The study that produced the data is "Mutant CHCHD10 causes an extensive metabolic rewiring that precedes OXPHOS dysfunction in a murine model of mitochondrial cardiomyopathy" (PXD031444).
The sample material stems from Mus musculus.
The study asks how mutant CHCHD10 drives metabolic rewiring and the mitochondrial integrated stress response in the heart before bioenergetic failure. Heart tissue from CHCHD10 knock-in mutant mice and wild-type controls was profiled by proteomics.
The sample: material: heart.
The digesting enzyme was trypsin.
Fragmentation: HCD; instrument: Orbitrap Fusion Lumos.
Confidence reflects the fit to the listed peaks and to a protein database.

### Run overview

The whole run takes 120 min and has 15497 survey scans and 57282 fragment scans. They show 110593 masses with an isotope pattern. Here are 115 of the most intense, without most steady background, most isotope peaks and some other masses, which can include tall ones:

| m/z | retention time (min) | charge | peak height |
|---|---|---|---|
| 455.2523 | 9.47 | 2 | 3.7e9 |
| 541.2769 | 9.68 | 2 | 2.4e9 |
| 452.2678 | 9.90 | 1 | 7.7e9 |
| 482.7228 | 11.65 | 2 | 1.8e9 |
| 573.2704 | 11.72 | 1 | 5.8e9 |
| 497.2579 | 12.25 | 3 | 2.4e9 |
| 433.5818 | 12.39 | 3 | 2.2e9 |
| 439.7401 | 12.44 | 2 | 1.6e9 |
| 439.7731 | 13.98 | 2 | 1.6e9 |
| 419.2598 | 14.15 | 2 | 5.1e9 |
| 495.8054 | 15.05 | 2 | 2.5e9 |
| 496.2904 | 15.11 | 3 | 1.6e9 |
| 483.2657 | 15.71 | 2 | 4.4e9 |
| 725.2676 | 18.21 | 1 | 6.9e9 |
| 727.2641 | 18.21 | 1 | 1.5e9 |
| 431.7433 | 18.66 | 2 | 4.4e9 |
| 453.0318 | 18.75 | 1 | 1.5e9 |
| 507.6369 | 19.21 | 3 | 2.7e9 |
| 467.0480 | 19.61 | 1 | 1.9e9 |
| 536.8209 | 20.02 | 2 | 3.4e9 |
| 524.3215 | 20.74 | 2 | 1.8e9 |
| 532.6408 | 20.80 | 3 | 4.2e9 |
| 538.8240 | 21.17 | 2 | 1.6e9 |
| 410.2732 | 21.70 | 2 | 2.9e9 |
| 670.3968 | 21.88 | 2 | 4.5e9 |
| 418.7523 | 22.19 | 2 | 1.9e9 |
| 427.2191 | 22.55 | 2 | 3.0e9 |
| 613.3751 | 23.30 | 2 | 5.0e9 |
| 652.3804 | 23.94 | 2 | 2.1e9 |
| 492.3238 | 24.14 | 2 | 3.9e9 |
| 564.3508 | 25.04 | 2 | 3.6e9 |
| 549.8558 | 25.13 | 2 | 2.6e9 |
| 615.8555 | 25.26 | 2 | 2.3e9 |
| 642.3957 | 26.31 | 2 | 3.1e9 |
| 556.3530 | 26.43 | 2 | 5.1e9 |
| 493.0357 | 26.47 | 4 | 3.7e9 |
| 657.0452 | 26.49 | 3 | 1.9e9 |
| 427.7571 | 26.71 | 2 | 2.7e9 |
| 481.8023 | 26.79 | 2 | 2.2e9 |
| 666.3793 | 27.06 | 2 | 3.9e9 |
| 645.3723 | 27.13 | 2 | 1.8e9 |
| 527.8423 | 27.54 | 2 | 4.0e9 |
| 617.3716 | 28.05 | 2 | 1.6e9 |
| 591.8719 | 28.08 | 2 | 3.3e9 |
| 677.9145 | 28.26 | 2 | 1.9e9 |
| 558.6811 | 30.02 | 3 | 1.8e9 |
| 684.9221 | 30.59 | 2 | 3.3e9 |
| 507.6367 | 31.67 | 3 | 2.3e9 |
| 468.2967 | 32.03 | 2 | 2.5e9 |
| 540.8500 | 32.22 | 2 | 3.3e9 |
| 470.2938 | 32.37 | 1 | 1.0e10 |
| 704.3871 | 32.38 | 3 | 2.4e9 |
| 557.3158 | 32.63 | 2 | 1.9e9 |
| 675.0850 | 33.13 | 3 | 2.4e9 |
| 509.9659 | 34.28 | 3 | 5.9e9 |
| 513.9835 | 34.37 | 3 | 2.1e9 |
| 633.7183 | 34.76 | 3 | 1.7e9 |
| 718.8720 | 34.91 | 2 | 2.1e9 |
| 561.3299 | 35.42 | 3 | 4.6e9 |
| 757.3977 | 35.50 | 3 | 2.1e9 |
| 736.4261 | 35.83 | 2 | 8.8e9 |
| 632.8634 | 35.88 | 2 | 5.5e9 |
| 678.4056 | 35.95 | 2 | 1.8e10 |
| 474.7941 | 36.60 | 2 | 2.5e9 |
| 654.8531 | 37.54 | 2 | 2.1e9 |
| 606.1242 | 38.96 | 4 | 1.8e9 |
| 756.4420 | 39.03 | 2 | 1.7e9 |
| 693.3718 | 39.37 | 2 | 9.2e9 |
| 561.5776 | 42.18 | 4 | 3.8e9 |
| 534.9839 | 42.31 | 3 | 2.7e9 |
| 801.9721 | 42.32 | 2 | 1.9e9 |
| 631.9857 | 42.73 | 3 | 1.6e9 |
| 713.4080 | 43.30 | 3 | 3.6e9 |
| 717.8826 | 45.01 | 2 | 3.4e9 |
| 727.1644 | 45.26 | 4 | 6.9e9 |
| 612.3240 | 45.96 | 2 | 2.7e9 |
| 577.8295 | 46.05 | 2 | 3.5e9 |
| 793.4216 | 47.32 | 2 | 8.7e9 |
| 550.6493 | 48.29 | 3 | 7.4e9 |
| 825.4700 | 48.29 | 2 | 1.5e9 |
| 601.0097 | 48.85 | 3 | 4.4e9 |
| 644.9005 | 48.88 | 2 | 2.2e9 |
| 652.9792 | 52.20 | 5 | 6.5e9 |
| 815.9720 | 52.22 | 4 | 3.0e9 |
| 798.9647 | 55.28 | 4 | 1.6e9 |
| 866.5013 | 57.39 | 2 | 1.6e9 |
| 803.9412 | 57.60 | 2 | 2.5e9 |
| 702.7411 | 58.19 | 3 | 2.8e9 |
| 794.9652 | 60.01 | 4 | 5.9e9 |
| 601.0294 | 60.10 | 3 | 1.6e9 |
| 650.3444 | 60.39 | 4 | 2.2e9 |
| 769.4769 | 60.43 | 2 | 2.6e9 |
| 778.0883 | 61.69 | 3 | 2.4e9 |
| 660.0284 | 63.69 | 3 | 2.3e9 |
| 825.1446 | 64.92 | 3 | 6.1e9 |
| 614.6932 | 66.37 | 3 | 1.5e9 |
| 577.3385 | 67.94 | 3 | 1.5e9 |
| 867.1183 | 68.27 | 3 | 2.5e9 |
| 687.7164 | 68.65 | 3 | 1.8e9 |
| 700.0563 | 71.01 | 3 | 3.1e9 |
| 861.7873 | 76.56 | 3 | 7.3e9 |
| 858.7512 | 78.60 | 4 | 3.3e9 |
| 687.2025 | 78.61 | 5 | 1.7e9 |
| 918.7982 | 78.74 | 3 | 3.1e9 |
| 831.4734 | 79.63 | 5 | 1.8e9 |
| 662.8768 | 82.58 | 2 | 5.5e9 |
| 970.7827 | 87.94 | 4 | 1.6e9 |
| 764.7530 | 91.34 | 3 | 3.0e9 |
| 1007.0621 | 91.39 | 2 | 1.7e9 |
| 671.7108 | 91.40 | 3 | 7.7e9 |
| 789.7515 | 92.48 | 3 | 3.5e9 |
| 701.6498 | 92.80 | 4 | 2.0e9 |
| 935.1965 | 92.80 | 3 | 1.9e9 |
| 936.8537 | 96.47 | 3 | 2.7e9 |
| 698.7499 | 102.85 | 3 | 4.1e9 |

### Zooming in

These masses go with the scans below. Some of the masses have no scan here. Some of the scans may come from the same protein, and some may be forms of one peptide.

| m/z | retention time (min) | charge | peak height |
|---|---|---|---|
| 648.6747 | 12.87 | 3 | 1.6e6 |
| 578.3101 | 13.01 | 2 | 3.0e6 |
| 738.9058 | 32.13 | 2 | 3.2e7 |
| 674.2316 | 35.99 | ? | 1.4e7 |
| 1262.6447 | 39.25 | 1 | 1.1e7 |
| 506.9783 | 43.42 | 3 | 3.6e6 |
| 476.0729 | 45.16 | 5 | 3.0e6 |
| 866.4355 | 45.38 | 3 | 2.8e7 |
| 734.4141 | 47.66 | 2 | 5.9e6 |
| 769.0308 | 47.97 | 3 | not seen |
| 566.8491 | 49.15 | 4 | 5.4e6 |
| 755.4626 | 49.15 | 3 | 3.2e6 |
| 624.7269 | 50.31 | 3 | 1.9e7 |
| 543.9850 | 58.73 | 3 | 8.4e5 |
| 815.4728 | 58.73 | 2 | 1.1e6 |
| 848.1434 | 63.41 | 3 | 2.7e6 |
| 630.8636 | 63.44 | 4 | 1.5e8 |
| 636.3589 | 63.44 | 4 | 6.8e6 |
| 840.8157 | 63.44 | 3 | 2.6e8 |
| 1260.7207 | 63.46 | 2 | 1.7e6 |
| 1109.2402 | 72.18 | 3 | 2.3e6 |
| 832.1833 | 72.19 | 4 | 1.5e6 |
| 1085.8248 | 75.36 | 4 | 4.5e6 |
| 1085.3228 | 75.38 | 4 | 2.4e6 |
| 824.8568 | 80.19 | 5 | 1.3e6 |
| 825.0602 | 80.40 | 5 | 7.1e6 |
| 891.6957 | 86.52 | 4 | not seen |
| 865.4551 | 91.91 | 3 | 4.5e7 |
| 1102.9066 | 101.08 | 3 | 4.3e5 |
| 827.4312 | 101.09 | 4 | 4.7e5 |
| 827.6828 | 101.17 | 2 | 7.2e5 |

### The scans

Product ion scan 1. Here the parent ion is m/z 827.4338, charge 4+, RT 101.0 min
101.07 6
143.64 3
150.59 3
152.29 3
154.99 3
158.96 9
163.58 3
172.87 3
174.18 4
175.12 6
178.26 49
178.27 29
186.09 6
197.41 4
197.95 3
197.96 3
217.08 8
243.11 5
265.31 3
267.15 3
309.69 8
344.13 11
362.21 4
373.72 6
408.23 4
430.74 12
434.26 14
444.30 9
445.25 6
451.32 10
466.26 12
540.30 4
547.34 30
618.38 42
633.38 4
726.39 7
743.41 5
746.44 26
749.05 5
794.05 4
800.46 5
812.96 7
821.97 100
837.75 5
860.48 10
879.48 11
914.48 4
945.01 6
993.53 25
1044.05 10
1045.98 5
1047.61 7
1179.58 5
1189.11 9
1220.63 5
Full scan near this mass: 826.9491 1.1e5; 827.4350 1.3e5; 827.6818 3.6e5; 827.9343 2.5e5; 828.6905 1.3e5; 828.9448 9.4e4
Peptide: [TMTpro]-ELAQNASSDTPMDPVTFIQTLPSDLRR, very strong
Protein: E3 ubiquitin-protein ligase HUWE1 (Huwe1, Q7TMY8)
Interpreted peaks:
  101.07 imm(Q)
  175.12 y1
  186.09 int. NA
  217.08 int. DT
  243.11 int. QN
  344.13 int. PMD
  362.21 int. TFI
  434.26 b1
  444.30 y3
  445.25 int. PVTF
  547.34 b2
  618.38 b3
  726.39 y6-NH3
  743.41 y6
  746.44 b4
  812.96 y14-H2O 2+
  821.97 y14 2+
  860.48 b5
  879.48 y15 2+
  993.53 y17 2+
  1044.05 y18 2+

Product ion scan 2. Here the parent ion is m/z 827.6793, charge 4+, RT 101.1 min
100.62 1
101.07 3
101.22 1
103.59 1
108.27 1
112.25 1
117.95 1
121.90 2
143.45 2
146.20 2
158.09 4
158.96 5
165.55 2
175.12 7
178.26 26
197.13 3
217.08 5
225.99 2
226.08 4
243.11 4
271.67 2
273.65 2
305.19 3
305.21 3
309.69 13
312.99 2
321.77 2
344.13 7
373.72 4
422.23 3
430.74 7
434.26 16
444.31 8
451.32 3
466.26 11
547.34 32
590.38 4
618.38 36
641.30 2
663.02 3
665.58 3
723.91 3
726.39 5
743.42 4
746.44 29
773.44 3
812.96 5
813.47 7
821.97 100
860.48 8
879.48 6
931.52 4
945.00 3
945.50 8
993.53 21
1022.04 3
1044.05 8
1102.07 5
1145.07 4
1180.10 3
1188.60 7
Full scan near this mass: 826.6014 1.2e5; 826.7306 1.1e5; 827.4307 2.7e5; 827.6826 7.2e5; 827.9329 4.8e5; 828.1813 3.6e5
Peptide: [TMTpro]-ELAQNASSDTPMDPVTFIQTLPSDLRR selected as M+1, very strong
Protein: E3 ubiquitin-protein ligase HUWE1 (Huwe1, Q7TMY8)
Interpreted peaks:
  101.07 imm(Q)
  158.09 y1-NH3
  175.12 y1
  197.13 int. PV
  217.08 int. DT
  243.11 int. QN
  305.21 intact tag
  344.13 int. PMD
  434.26 b1
  444.31 y3
  547.34 b2
  590.38 a3
  618.38 b3
  641.30 int. PMDPVT
  723.91 y12 2+
  726.39 y6-NH3
  743.42 y6
  746.44 b4
  773.44 y13 2+
  812.96 y14-H2O 2+
  813.47 y14-H2O 2+ isotope
  821.97 y14 2+
  860.48 b5
  879.48 y15 2+
  931.52 b6
  945.00 y16 2+
  945.50 y16 2+ isotope
  993.53 y17 2+
  1044.05 y18 2+
  1188.60 y21 2+

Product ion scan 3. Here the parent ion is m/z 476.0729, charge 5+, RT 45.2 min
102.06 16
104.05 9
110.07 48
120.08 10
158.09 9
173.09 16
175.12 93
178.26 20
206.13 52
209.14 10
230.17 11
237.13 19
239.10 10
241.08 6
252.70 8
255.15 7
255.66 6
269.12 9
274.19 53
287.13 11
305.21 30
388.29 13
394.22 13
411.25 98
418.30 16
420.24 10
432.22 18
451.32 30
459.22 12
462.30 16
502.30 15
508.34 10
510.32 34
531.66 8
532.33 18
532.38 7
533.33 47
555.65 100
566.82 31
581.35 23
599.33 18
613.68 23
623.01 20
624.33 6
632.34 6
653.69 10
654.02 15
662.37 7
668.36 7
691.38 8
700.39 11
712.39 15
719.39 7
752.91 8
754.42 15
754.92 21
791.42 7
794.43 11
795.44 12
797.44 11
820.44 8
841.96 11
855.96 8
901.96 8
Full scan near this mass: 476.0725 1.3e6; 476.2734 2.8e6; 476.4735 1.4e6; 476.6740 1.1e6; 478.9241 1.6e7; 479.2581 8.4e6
Peptide: [TMTpro]-LDEGLRK[TMTpro]EDMAVHVR, very strong
Protein: E3 ubiquitin-protein ligase HUWE1 (Huwe1, Q7TMY8)
Interpreted peaks:
  102.06 imm(E)
  104.05 imm(M)
  110.07 imm(H)
  158.09 y1-NH3
  175.12 y1
  206.13 y3 2+
  209.14 int. VH-CO
  237.13 int. VH
  255.66 y4 2+
  274.19 y2
  305.21 intact tag
  394.22 y3-NH3
  411.25 y3
  418.30 b1
  510.32 y4
  533.33 b2
  555.65 b9 3+
  581.35 y5
  599.33 b10 3+
  623.01 b11 3+
  653.69 y14 3+
  654.02 y14 3+ isotope
  662.37 b3
  712.39 y6
  719.39 b4

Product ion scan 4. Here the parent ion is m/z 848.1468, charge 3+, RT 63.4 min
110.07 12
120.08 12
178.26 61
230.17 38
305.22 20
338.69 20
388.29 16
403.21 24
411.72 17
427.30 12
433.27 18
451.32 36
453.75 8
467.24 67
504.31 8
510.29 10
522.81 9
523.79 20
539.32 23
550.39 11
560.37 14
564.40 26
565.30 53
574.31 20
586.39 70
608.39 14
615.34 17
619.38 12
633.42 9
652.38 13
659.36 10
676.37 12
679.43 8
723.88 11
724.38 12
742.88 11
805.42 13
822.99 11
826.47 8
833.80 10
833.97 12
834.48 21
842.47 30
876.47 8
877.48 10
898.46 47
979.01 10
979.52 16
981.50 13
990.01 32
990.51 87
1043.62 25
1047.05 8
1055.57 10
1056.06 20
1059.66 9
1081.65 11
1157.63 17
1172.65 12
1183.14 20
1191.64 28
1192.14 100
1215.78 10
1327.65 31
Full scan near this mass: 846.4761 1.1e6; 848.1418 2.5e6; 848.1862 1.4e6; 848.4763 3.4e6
Peptide: [TMTpro]-QATVGDVNTDRPGLLDLK[TMTpro] with a sodium ion in place of a proton (+21.982 Da) (unlocalised), weak
Protein: Acyl-CoA-binding protein (Dbi, P31786), if the peptide is right
Interpreted peaks:
  305.22 intact tag
  433.27 b1
  451.32 y1
  504.31 b2
  564.40 y2
  608.39 y8 2+
  679.43 y3
  822.99 y12 2+
  842.47 p-NH3 3+
  898.46 b6
  979.52 b7-H2O
  981.50 b16-NH3 2+
  990.01 b16 2+
  1047.05 y17-NH3 2+
  1055.57 y17 2+
  1056.06 y17 2+ isotope
  1059.66 y7
  1215.78 y8
  1327.65 b10

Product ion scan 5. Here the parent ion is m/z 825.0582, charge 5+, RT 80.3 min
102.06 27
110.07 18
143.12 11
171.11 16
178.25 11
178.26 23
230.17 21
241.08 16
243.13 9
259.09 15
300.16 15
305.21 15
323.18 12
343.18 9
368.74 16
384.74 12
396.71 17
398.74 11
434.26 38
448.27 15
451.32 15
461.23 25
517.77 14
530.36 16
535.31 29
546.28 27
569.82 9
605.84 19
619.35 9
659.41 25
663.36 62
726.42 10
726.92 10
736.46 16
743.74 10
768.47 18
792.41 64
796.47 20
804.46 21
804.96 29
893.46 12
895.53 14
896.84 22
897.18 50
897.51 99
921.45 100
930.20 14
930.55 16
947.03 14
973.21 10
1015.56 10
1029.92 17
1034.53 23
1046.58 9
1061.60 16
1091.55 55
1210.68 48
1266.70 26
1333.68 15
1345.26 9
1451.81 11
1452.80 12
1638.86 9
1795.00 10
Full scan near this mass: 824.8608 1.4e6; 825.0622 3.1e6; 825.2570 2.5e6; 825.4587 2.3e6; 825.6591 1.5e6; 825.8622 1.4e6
Peptide: [TMTpro]-ETQEELGLEVPK[TMTpro]EHVWGVLQPVYDREK[TMTpro] selected as M+1, very strong
Protein: Mitochondrial coenzyme A diphosphatase NUDT8 (Nudt8, Q9CR24)
Interpreted peaks:
  102.06 imm(E)
  110.07 imm(H)
  143.12 int. LG-CO
  171.11 int. LG
  241.08 int. EE-H2O
  243.13 int. EL
  259.09 int. EE
  300.16 int. ELG
  305.21 intact tag
  343.18 int. VWG
  368.74 y3 2+
  434.26 b1
  451.32 y1
  530.36 int. PK[TMTpro]
  535.31 b2
  605.84 y7 2+
  659.41 int. PK[TMTpro]E
  663.36 b3
  726.42 y9 2+
  726.92 y9 2+ isotope
  736.46 y3
  792.41 b4
  796.47 int. PK[TMTpro]EH
  804.46 y11 2+
  804.96 y11 2+ isotope
  893.46 a5
  895.53 int. PK[TMTpro]EHV
  896.84 y17 3+
  897.18 y17 3+ isotope
  897.51 y12 2+
  921.45 b5
  947.03 y13 2+
  1015.56 y14 2+
  1034.53 b6
  1091.55 b7
  1210.68 y7
  1333.68 b9
  1451.81 y9
  1452.80 y9 isotope

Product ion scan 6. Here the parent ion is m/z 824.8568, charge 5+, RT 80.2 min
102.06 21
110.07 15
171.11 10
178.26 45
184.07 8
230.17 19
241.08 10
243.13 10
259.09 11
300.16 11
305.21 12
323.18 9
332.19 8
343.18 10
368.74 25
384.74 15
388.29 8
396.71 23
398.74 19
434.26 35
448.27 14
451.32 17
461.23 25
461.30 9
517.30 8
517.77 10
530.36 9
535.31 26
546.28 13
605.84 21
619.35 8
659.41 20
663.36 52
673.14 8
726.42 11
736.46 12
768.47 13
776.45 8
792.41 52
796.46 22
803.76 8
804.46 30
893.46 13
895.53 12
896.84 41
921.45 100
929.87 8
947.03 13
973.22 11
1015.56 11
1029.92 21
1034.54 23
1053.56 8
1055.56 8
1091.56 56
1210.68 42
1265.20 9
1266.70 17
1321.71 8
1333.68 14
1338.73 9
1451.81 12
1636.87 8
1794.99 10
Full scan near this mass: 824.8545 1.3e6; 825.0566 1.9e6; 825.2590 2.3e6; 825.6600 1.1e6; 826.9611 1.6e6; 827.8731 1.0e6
Peptide: [TMTpro]-ETQEELGLEVPK[TMTpro]EHVWGVLQPVYDREK[TMTpro], very strong
Protein: Mitochondrial coenzyme A diphosphatase NUDT8 (Nudt8, Q9CR24)
Interpreted peaks:
  102.06 imm(E)
  110.07 imm(H)
  171.11 int. LG
  241.08 int. EE-H2O
  243.13 int. EL
  259.09 int. EE
  300.16 int. ELG
  305.21 intact tag
  343.18 int. VWG
  368.74 y3 2+
  434.26 b1
  451.32 y1
  517.30 b2-H2O
  530.36 int. PK[TMTpro]
  535.31 b2
  605.84 y7 2+
  659.41 int. PK[TMTpro]E
  663.36 b3
  726.42 y9 2+
  736.46 y3
  792.41 b4
  796.46 int. PK[TMTpro]EH
  804.46 y11 2+
  893.46 a5
  895.53 int. PK[TMTpro]EHV
  896.84 y17 3+
  921.45 b5
  929.87 y18 3+
  947.03 y13 2+
  1015.56 y14 2+
  1034.54 b6
  1091.56 b7
  1210.68 y7
  1321.71 y8-NH3
  1333.68 b9
  1338.73 y8
  1451.81 y9

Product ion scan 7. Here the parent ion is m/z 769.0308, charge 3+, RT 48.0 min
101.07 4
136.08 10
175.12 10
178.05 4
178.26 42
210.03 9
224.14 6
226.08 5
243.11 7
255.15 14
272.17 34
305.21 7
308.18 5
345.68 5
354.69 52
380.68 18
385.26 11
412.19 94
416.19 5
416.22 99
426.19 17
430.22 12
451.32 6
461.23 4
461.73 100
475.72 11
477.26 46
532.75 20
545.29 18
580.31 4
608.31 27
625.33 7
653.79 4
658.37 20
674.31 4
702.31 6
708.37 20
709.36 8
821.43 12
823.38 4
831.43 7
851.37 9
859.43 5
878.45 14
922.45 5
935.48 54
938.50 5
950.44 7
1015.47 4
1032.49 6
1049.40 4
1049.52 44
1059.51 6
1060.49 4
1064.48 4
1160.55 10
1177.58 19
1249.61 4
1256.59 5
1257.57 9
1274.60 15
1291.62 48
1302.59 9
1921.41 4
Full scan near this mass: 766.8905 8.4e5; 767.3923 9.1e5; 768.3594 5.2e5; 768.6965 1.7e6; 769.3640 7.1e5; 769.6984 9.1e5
Peptide: [TMTpro]-GDMM[Oxidation]C[Carbamidomethyl]VNQNGGYLC[Carbamidomethyl]IPR, strong
Protein: Fibulin-5 (Fbln5, Q9WVH9)
Interpreted peaks:
  101.07 imm(Q)
  136.08 imm(Y)
  175.12 y1
  255.15 y2-NH3
  272.17 y2
  305.21 intact tag
  385.26 y3
  477.26 b2
  545.29 y4
  580.31 a3
  608.31 b3
  658.37 y5
  821.43 y6
  851.37 b5-CH4SO
  878.45 y7
  935.48 y8
  950.44 b6-CH4SO
  1032.49 y9-NH3
  1049.52 y9
  1064.48 b7-CH4SO
  1160.55 y10-NH3
  1177.58 y10
  1274.60 y11-NH3
  1291.62 y11

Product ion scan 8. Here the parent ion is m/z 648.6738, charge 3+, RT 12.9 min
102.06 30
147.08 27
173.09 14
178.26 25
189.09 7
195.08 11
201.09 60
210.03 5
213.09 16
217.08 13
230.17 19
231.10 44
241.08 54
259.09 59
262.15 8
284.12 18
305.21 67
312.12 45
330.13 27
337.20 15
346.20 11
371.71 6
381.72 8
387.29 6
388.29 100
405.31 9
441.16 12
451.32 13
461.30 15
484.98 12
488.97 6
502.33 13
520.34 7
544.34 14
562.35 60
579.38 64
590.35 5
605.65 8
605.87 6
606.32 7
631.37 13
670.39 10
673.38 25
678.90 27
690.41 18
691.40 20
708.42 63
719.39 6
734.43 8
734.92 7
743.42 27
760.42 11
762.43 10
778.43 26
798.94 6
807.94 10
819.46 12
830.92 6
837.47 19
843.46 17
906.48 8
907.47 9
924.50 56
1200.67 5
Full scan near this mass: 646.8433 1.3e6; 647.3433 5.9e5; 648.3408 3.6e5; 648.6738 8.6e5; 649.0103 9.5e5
Peptide: EEAEEK[TMTpro]SEEK[TMTpro]Q, very strong
Protein: Ran-specific GTPase-activating protein (Ranbp1, P34022)
Interpreted peaks:
  102.06 a1
  147.08 y1
  173.09 int. EA-CO
  189.09 int. SE-CO
  201.09 int. EA
  217.08 int. SE
  231.10 a2
  241.08 b2-H2O
  259.09 b2
  305.21 intact tag
  312.12 b3-H2O
  330.13 b3
  346.20 y3-NH3 2+
  441.16 b4-H2O
  502.33 int. K[TMTpro]S-H2O
  520.34 int. K[TMTpro]S
  562.35 y2-NH3
  579.38 y2
  670.39 y6-NH3 2+
  678.90 y6 2+
  690.41 y3-H2O
  691.40 y3-NH3
  708.42 y3
  734.92 y7-NH3 2+
  743.42 y7 2+
  762.43 int. AEEK[TMTpro]
  778.43 int. EEK[TMTpro]S
  798.94 y8-H2O 2+
  807.94 y8 2+
  819.46 y4-H2O
  837.47 y4
  843.46 y9 2+
  906.48 y5-H2O
  907.47 y5-NH3
  924.50 y5

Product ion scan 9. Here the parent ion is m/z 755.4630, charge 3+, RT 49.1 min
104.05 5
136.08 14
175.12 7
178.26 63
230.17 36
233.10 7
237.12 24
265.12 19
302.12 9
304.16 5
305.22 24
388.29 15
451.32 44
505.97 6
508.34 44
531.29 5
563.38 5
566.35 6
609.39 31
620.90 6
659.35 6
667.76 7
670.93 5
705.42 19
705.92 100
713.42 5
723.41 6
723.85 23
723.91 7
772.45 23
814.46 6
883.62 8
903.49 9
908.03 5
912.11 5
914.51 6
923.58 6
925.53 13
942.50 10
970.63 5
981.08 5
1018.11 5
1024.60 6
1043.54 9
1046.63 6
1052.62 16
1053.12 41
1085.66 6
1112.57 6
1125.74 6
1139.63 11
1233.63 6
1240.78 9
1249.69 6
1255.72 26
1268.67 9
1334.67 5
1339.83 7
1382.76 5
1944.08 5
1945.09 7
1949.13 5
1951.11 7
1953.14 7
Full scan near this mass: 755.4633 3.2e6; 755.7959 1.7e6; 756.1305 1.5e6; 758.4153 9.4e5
Peptide: TYVEK[TMTpro]VDELK[TMTpro]K[TMTpro], very strong
Protein: Acyl-CoA-binding protein (Dbi, P31786)
Interpreted peaks:
  136.08 imm(Y)
  237.12 a2
  265.12 b2
  305.22 intact tag
  451.32 y1
  563.38 y4 2+
  620.90 y5 2+
  883.62 y2
  925.53 b5
  1024.60 b6
  1139.63 b7
  1240.78 y5
  1268.67 b8

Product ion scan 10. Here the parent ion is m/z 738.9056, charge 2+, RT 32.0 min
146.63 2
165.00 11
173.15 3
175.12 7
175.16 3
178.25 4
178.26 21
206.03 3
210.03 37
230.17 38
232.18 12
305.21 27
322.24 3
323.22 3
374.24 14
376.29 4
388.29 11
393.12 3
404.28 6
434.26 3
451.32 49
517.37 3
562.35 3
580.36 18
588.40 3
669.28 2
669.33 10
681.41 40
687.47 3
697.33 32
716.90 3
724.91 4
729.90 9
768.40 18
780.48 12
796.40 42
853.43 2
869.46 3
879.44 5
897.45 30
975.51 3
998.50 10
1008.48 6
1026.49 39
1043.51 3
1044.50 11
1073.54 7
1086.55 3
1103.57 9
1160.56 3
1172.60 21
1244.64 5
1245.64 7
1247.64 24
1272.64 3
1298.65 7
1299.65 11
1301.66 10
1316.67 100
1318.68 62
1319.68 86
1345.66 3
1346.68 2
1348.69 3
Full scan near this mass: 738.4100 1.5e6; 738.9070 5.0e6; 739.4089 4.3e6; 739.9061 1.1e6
Peptide: no peptide assigned

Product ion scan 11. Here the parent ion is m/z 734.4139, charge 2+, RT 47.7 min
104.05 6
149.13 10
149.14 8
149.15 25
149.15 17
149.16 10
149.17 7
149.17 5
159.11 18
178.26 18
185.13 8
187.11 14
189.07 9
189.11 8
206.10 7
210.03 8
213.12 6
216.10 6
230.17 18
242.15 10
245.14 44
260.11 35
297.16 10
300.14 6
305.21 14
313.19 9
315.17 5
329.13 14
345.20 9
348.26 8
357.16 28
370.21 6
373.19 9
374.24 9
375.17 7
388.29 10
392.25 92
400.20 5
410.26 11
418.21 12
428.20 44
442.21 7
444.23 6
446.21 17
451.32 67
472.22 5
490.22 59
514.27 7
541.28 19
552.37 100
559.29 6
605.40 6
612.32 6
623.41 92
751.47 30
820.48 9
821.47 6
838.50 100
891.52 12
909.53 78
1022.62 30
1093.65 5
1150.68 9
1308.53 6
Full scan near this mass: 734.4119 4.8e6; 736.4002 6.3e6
Peptide: SVMGALASQATK[TMTpro], very strong
Protein: 26S proteasome non-ATPase regulatory subunit 4 (Psmd4, O35226)
Interpreted peaks:
  104.05 imm(M)
  159.11 a2
  185.13 int. AL
  187.11 b2
  189.07 int. MG
  216.10 int. SQ
  242.15 int. GAL
  260.11 int. MGA
  300.14 b3-H2O
  305.21 intact tag
  313.19 int. GALA
  357.16 b4-H2O
  373.19 int. MGAL
  375.17 b4
  418.21 a5
  428.20 b5-H2O
  446.21 b5
  451.32 y1
  541.28 b6-H2O
  552.37 y2
  559.29 b6
  605.40 y3-H2O
  612.32 b7-H2O
  623.41 y3
  751.47 y4
  820.48 y5-H2O
  821.47 y5-NH3
  838.50 y5
  891.52 y6-H2O
  909.53 y6
  1022.62 y7
  1093.65 y8
  1150.68 y9

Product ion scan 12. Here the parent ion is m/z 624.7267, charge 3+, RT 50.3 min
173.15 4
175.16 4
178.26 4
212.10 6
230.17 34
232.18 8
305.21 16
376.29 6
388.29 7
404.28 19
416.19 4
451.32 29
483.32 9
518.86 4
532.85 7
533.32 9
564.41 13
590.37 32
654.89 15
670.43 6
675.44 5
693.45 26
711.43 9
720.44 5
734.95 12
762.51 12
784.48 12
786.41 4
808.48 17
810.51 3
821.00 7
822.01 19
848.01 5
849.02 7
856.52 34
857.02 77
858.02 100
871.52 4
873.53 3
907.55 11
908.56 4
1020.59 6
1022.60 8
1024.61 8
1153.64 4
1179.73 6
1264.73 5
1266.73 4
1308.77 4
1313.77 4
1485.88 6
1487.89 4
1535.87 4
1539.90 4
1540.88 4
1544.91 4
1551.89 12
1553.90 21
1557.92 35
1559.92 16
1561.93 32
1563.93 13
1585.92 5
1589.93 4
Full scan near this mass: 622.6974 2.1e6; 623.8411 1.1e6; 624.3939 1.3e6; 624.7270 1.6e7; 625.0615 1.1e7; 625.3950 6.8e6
Peptide: [TMTpro]-VEK[TMTpro]VDELK[TMTpro], very strong
Protein: Acyl-CoA-binding protein (Dbi, P31786)
Interpreted peaks:
  305.21 intact tag
  376.29 a1
  404.28 b1
  451.32 y1
  483.32 b3 2+
  532.85 b4 2+
  533.32 b2
  564.41 y2
  590.37 b5 2+
  654.89 b6 2+
  670.43 y6 2+
  675.44 y3-H2O
  693.45 y3
  711.43 b7 2+
  734.95 y7 2+
  808.48 y4
  907.55 y5
  1179.73 b5
  1308.77 b6

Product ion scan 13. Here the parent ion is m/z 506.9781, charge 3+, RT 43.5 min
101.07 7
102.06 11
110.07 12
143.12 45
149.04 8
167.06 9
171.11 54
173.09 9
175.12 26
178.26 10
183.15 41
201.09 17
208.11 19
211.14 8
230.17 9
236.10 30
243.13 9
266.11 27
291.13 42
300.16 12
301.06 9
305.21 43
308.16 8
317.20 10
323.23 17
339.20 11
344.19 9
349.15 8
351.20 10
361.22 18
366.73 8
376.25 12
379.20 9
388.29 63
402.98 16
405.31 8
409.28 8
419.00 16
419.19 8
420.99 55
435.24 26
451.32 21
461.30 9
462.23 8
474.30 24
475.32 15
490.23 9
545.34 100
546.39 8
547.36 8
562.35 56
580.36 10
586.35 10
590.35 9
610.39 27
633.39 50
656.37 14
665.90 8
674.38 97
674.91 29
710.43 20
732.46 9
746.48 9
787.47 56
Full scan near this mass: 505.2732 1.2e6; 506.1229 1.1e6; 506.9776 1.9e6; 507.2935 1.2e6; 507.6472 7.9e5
Peptide: VAEK[TMTpro]LEALSVR, very strong
Protein: Ran-specific GTPase-activating protein (Ranbp1, P34022)
Interpreted peaks:
  102.06 imm(E)
  143.12 a2
  171.11 b2
  173.09 int. AE-CO
  175.12 y1
  201.09 int. AE
  243.13 int. LE
  300.16 b3
  305.21 intact tag
  344.19 y3-NH3
  361.22 y3
  366.73 b4 2+
  474.30 y4
  545.34 y5
  546.39 int. K[TMTpro]L
  562.35 int. EK[TMTpro]
  610.39 y8 2+
  633.39 int. AEK[TMTpro]
  656.37 y6-H2O
  665.90 y9-H2O 2+
  674.38 y6
  674.91 y9 2+
  710.43 y10 2+
  732.46 b4
  746.48 int. AEK[TMTpro]L
  787.47 y7

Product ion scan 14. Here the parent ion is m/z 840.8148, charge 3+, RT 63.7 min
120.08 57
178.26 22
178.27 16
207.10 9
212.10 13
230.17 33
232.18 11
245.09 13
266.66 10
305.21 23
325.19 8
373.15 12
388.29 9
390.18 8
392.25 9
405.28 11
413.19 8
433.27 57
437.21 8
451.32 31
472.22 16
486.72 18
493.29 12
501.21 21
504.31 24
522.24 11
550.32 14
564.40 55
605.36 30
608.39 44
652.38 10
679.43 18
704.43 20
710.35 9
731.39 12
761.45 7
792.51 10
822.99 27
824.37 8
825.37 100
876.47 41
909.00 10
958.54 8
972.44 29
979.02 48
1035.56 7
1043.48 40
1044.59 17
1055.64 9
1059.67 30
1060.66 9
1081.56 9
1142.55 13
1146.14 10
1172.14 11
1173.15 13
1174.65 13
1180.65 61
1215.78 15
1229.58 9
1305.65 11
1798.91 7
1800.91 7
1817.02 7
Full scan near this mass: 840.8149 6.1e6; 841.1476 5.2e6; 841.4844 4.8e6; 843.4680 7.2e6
Peptide: [TMTpro]-QATVGDVNTDRPGLLDLK[TMTpro], very strong
Protein: Acyl-CoA-binding protein (Dbi, P31786)
Interpreted peaks:
  305.21 intact tag
  405.28 a1
  433.27 b1
  451.32 y1
  504.31 b2
  564.40 y2
  605.36 b3
  608.39 y8 2+
  679.43 y3
  704.43 b4
  731.39 b11 2+
  761.45 b5
  792.51 y4
  822.99 y12 2+
  876.47 b6
  909.00 y14 2+
  958.54 y15 2+
  979.02 b16 2+
  1035.56 b17 2+
  1044.59 y17 2+
  1059.67 y7
  1215.78 y8
  1305.65 b10
  1817.02 y14
Apparently also in the isolation window: [TMTpro]-STGC[Carbamidomethyl]DFAVSPNLM[Oxidation]PM[Oxidation]QQIST, charge 3, m/z 840.73; its peaks: y2 207.10, b2 493.29, b3 550.32, b4 710.35, b5 825.37, b6 972.44, b7 1043.48, b8 1142.55, b9 1229.58

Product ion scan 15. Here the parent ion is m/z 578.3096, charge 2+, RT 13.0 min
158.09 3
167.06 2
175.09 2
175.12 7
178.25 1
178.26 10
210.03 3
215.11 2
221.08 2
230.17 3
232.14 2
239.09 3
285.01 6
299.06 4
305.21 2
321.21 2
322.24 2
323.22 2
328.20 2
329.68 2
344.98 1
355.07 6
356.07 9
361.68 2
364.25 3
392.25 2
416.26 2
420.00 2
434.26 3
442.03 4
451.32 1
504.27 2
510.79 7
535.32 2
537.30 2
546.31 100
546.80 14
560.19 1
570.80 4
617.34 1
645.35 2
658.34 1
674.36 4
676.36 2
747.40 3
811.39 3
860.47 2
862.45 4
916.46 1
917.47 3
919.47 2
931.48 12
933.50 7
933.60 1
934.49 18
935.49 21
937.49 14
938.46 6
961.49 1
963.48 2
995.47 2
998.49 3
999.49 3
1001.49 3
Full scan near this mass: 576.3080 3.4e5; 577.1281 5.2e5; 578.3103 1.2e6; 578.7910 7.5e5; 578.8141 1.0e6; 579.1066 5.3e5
Peptide: [TMTpro]-SM[Oxidation]NSALGR, strong
Protein: Aminoacyl tRNA synthase complex-interacting multifunctional protein 2 (Aimp2, Q8R010)
Interpreted peaks:
  158.09 y1-NH3
  175.12 y1
  215.11 y2-NH3
  232.14 y2
  305.21 intact tag
  328.20 y3-NH3
  364.25 a1
  392.25 b1
  416.26 y4
  546.31 p-CH4SO 2+
  617.34 y6
  676.36 b4-CH4SO
  747.40 b5-CH4SO
  811.39 b5
  963.48 b7-H2O

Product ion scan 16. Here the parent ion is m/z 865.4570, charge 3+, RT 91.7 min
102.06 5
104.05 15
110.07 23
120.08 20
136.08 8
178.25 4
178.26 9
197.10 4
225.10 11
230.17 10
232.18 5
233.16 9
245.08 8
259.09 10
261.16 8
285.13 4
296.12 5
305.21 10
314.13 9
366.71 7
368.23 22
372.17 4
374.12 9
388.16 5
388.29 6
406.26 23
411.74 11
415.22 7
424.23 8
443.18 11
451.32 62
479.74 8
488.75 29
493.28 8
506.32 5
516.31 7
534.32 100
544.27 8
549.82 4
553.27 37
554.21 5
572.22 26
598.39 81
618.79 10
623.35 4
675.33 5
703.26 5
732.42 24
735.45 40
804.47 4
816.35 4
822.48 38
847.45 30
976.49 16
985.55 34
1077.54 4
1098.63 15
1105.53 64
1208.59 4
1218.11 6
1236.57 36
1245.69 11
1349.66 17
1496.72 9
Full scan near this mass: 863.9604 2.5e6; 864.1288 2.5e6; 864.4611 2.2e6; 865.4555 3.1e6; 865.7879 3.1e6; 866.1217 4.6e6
Peptide: [TMTpro]-TQPTDEEMLFIYSHFK[TMTpro], very strong
Protein: Acyl-CoA-binding protein (Dbi, P31786)
Interpreted peaks:
  102.06 imm(E)
  104.05 imm(M)
  110.07 imm(H)
  120.08 imm(F)
  136.08 imm(Y)
  197.10 int. SH-CO
  225.10 int. SH
  233.16 int. LF-CO
  245.08 int. DE
  259.09 int. EE
  261.16 int. LF
  285.13 int. HF
  296.12 int. PTD-H2O
  305.21 intact tag
  314.13 int. PTD
  368.23 y3 2+
  372.17 int. SHF
  374.12 int. DEE
  388.16 int. YSH
  406.26 b1
  411.74 y4 2+
  443.18 int. PTDE
  451.32 y1
  493.28 y5 2+
  506.32 a2
  516.31 b2-H2O
  534.32 b2
  549.82 y6 2+
  572.22 int. PTDEE
  598.39 y2
  623.35 y7 2+
  703.26 int. PTDEEM
  732.42 b4
  735.45 y3
  804.47 y4-H2O
  822.48 y4
  847.45 b5
  976.49 b6
  985.55 y5
  1077.54 a7
  1098.63 y6
  1105.53 b7
  1208.59 a8
  1236.57 b8
  1245.69 y7
  1349.66 b9
  1496.72 b10

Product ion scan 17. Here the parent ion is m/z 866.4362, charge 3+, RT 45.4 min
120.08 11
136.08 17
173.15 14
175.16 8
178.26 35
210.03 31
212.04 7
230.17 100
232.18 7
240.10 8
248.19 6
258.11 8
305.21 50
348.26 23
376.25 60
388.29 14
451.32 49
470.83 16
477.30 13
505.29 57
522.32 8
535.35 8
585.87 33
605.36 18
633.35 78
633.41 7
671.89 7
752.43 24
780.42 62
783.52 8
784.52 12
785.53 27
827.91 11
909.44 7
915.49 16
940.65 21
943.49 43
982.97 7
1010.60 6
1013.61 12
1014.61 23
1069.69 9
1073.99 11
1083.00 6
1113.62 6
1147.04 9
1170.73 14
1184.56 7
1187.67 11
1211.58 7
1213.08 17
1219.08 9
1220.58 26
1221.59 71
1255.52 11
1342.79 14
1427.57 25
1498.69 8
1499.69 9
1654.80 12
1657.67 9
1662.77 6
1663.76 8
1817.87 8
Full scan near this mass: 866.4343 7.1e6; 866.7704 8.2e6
Peptide: unidentified

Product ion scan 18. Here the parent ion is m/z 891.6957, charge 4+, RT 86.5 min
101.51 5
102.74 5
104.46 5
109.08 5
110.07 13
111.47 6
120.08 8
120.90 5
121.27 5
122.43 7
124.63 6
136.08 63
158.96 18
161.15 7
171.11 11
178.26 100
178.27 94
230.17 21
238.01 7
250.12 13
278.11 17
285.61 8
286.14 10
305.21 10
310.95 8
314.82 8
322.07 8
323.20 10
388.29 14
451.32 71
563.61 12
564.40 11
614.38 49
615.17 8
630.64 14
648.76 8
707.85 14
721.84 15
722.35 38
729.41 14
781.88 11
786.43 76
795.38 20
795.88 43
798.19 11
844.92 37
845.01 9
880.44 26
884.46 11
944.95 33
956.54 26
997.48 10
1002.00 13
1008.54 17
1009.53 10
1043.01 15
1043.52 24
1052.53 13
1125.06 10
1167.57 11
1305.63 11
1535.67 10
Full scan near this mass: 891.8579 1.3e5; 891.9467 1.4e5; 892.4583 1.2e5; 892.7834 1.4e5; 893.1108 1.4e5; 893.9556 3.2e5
Peptide: no confident match

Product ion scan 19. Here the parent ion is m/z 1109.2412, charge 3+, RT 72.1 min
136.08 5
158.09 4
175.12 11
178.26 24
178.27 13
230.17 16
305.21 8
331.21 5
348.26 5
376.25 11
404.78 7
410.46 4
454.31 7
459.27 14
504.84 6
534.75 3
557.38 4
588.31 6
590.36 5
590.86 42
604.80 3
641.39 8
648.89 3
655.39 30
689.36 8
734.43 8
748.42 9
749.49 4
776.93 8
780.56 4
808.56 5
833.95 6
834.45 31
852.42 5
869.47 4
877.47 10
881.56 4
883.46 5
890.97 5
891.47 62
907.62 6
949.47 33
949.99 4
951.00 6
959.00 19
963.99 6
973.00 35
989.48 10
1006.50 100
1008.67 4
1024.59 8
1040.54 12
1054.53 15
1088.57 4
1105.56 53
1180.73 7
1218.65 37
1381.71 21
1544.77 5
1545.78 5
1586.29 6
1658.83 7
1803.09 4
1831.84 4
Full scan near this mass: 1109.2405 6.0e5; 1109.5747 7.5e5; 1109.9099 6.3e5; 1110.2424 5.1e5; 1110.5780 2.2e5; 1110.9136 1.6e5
Peptide: [TMTpro]-AK[TMTpro]VTGDEWGDNYYLVGPYTEQGVR, very strong
Protein: Glycogen [starch] synthase, muscle (Gys1, Q9Z1E4)
Interpreted peaks:
  136.08 imm(Y)
  158.09 y1-NH3
  175.12 y1
  305.21 intact tag
  331.21 y3
  348.26 a1
  376.25 b1
  404.78 b2 2+
  454.31 b3 2+
  459.27 y4
  504.84 b4 2+
  588.31 y5
  590.86 b6 2+
  655.39 b7 2+
  689.36 y6
  748.42 b8 2+
  776.93 b9 2+
  780.56 a2
  808.56 b2
  834.45 b10 2+
  852.42 y7
  891.47 b11 2+
  907.62 b3
  949.47 y8
  963.99 b12-H2O 2+
  973.00 b12 2+
  989.48 y9-NH3
  1006.50 y9
  1008.67 b4
  1054.53 b13 2+
  1105.56 y10
  1180.73 b6
  1218.65 y11
  1381.71 y12
  1544.77 y13
  1545.78 y13 isotope
  1658.83 y14

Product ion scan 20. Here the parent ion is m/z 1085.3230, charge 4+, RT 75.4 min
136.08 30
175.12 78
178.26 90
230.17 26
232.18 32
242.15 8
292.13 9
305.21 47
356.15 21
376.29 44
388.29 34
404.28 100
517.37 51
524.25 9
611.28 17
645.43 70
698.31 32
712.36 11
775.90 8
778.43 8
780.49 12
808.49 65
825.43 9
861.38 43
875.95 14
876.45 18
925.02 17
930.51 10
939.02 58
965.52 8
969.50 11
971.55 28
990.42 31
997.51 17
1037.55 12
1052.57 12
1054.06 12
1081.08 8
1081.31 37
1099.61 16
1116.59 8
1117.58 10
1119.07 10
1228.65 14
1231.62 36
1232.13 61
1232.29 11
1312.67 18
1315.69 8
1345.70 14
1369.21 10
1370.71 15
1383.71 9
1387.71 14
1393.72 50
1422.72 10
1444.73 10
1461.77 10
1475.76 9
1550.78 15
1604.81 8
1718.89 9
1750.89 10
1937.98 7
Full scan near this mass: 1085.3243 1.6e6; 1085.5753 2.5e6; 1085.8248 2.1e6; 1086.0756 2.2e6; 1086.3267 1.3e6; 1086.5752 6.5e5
Peptide: [TMTpro]-VLQYYQESEK[TMTpro]PEELGSVTVQK[TMTpro]EYSSSFDR, very strong
Protein: Mitochondrial carrier homolog 2 (Mtch2, Q791V5)
Interpreted peaks:
  136.08 imm(Y)
  175.12 y1
  242.15 int. LQ
  292.13 int. QY
  305.21 intact tag
  356.15 int. PEE
  376.29 a1
  404.28 b1
  517.37 b2
  524.25 y4
  611.28 y5
  645.43 b3
  698.31 y6
  775.90 y10 2+
  778.43 int. ESEK[TMTpro]
  780.49 a4
  808.49 b4
  825.43 y11 2+
  861.38 y7
  875.95 y12 2+
  876.45 y12 2+ isotope
  930.51 b10-NH3 2+
  939.02 b10 2+
  965.52 y20 3+
  971.55 b5
  990.42 y8
  997.51 y15 2+
  1037.55 y22 3+
  1054.06 y16 2+
  1099.61 b6
  1116.59 b13 2+
  1228.65 b7
  1231.62 y19 2+
  1232.13 y19 2+ isotope
  1315.69 b8
  1422.72 y9
  1444.73 b9
  1550.78 y10
  1750.89 y12

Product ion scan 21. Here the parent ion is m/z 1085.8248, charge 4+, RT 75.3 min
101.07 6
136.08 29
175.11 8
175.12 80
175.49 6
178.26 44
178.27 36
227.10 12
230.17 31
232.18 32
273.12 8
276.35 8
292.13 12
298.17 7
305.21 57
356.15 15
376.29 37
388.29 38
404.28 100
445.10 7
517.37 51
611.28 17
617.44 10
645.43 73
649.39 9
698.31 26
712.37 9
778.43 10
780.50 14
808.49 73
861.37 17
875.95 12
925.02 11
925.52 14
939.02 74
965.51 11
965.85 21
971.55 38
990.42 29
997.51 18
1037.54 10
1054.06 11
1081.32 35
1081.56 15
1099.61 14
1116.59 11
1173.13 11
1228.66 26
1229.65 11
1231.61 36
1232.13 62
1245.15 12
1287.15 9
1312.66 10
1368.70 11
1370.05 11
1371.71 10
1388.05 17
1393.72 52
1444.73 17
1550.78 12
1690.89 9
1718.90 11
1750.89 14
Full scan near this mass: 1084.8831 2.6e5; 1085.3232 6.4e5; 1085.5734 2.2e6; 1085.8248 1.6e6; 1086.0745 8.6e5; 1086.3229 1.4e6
Peptide: [TMTpro]-VLQYYQESEK[TMTpro]PEELGSVTVQK[TMTpro]EYSSSFDR selected as M+2, very strong
Protein: Mitochondrial carrier homolog 2 (Mtch2, Q791V5)
Interpreted peaks:
  101.07 imm(Q)
  136.08 imm(Y)
  175.12 y1
  227.10 int. PE
  273.12 y2-NH3
  292.13 int. QY
  305.21 intact tag
  356.15 int. PEE
  376.29 a1
  404.28 b1
  517.37 b2
  611.28 y5
  617.44 a3
  645.43 b3
  649.39 int. SEK[TMTpro]
  698.31 y6
  778.43 int. ESEK[TMTpro]
  780.50 a4
  808.49 b4
  861.37 y7
  875.95 y12 2+
  939.02 b10 2+
  965.51 y20 3+
  965.85 y20 3+ isotope
  971.55 b5
  990.42 y8
  997.51 y15 2+
  1037.54 y22 3+
  1054.06 y16 2+
  1099.61 b6
  1116.59 b13 2+
  1173.13 b14 2+
  1228.66 b7
  1231.61 y19 2+
  1245.15 b16 2+
  1444.73 b9
  1550.78 y10
  1750.89 y12

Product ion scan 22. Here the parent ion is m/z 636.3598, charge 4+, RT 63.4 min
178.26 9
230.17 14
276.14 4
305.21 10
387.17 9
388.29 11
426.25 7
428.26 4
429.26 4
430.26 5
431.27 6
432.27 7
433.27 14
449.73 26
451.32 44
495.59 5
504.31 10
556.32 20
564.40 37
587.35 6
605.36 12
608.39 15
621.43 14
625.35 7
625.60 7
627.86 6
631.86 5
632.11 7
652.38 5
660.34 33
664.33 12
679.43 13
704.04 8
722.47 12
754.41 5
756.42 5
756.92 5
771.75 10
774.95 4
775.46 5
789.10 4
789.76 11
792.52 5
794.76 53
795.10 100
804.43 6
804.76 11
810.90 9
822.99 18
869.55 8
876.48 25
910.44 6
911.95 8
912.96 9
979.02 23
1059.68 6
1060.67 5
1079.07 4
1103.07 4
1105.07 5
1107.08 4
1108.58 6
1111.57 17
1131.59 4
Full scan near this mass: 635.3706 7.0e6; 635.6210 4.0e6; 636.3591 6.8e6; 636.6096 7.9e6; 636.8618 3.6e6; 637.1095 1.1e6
Relative to scan 14, this peptide measures about 21.99 Da heavier. Shared peaks include that scan's b3, y1, y2, y3, y4, y7, y8 2+ and y12 2+.
Peptide: [TMTpro]-QATVGDVNTDRPGLLDLK[TMTpro] plus a sodium ion in place of a proton (+21.982 Da), site not determined, strong
Protein: Acyl-CoA-binding protein (Dbi, P31786)
Interpreted peaks:
  305.21 intact tag
  433.27 b1
  451.32 y1
  504.31 b2
  564.40 y2
  587.35 b3-H2O
  605.36 b3
  608.39 y8 2+
  631.86 p-H2O 4+
  632.11 p-NH3 4+
  679.43 y3
  792.52 y4
  810.90 b13-NH3 2+
  822.99 y12 2+
  1059.68 y7
  1111.57 b8

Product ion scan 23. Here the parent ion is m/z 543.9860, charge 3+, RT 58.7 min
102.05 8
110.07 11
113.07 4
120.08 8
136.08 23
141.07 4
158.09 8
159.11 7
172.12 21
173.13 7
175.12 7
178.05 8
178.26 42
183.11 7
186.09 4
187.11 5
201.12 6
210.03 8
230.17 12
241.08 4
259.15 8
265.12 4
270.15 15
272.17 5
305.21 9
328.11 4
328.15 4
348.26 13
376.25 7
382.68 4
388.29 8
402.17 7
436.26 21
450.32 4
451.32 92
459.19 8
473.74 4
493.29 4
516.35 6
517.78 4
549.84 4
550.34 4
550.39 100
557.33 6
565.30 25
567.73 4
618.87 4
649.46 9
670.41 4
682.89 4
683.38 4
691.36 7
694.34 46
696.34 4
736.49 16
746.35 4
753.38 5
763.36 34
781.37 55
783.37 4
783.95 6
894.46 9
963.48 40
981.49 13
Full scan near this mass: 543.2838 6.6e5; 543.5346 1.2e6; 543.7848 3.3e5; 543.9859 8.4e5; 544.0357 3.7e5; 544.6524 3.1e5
Peptide: [TMTpro]-MEESLSVVK[TMTpro], very strong
Protein: Vacuolar fusion protein CCZ1 homolog (Ccz1, Q8C1Y8)
Interpreted peaks:
  102.05 imm(E)
  159.11 int. SV-CO
  173.13 int. SL-CO
  183.11 int. SL-H2O
  187.11 int. SV
  201.12 int. SL
  305.21 intact tag
  436.26 b1
  451.32 y1
  550.39 y2
  565.30 b2
  649.46 y3
  694.34 b3
  736.49 y4
  753.38 a4
  763.36 b4-H2O
  781.37 b4
  894.46 b5
  963.48 b6-H2O
  981.49 b6

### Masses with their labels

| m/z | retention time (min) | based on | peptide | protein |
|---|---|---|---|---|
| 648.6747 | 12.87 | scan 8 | EEAEEK[TMTpro]SEEK[TMTpro]Q | Ranbp1 |
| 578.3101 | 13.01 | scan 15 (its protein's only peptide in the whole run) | [TMTpro]-SM[Oxidation]NSALGR | Aimp2 (rests on one peptide) |
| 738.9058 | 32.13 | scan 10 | unknown | - |
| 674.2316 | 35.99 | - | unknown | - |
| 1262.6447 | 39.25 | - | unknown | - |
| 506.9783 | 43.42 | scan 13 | VAEK[TMTpro]LEALSVR | Ranbp1 |
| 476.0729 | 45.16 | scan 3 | [TMTpro]-LDEGLRK[TMTpro]EDMAVHVR | Huwe1 |
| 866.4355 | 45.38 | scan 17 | unknown | - |
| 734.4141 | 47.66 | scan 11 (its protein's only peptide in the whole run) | SVMGALASQATK[TMTpro] | Psmd4 (rests on one peptide) |
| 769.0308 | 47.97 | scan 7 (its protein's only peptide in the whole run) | [TMTpro]-GDMM[Oxidation]C[Carbamidomethyl]VNQNGGYLC[Carbamidomethyl]IPR | Fbln5 (rests on one peptide) |
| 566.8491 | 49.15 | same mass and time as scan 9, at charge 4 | TYVEK[TMTpro]VDELK[TMTpro]K[TMTpro] | Dbi |
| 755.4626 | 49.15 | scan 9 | TYVEK[TMTpro]VDELK[TMTpro]K[TMTpro] | Dbi |
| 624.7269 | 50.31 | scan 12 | [TMTpro]-VEK[TMTpro]VDELK[TMTpro] | Dbi |
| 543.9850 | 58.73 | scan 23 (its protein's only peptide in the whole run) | [TMTpro]-MEESLSVVK[TMTpro] | Ccz1 (rests on one peptide) |
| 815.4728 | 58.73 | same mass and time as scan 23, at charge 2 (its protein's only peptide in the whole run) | [TMTpro]-MEESLSVVK[TMTpro] | Ccz1 (rests on one peptide) |
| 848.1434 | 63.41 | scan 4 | [TMTpro]-QATVGDVNTDRPGLLDLK[TMTpro] plus a sodium ion in place of a proton (+21.982 Da), site not determined (only a guess) | Dbi, if the peptide is right |
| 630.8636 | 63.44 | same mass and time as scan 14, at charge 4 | [TMTpro]-QATVGDVNTDRPGLLDLK[TMTpro] | Dbi |
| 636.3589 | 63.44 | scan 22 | [TMTpro]-QATVGDVNTDRPGLLDLK[TMTpro], carrying a sodium ion in place of a proton (+21.982 Da) at an undetermined site | Dbi |
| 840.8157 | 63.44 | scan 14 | [TMTpro]-QATVGDVNTDRPGLLDLK[TMTpro] | Dbi |
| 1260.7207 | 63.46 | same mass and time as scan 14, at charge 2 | [TMTpro]-QATVGDVNTDRPGLLDLK[TMTpro] | Dbi |
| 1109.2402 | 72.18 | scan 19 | [TMTpro]-AK[TMTpro]VTGDEWGDNYYLVGPYTEQGVR | Gys1 |
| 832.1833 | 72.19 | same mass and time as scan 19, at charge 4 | [TMTpro]-AK[TMTpro]VTGDEWGDNYYLVGPYTEQGVR | Gys1 |
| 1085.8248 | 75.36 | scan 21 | [TMTpro]-VLQYYQESEK[TMTpro]PEELGSVTVQK[TMTpro]EYSSSFDR selected as M+2 | Mtch2 |
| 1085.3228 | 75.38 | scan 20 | [TMTpro]-VLQYYQESEK[TMTpro]PEELGSVTVQK[TMTpro]EYSSSFDR | Mtch2 |
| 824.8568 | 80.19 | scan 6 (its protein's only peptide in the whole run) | [TMTpro]-ETQEELGLEVPK[TMTpro]EHVWGVLQPVYDREK[TMTpro] | Nudt8 (rests on one peptide) |
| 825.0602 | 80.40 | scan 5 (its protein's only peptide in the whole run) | [TMTpro]-ETQEELGLEVPK[TMTpro]EHVWGVLQPVYDREK[TMTpro] selected as M+1 | Nudt8 (rests on one peptide) |
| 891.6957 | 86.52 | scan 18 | unknown | - |
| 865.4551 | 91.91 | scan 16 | [TMTpro]-TQPTDEEMLFIYSHFK[TMTpro] | Dbi |
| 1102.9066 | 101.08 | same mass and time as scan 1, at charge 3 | [TMTpro]-ELAQNASSDTPMDPVTFIQTLPSDLRR | Huwe1 |
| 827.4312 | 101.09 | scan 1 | [TMTpro]-ELAQNASSDTPMDPVTFIQTLPSDLRR | Huwe1 |
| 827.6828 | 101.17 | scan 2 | [TMTpro]-ELAQNASSDTPMDPVTFIQTLPSDLRR selected as M+1 | Huwe1 |

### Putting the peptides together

- Scans 1, 2 and 3: 2 peptides of E3 ubiquitin-protein ligase HUWE1 (Huwe1, Q7TMY8). These scans cover residues 3045-3071 and 4011-4025 of its 4377 residues.
- Scans 8 and 13: 2 peptides of Ran-specific GTPase-activating protein (Ranbp1, P34022). These scans cover residues 179-189 and 193-203 of its 203 residues.
- Scans 9, 12, 14, 16 and 22: 4 peptides of Acyl-CoA-binding protein (Dbi, P31786). These scans cover residues 18-51 and 73-83 of its 87 residues. Scan 4 may belong here too.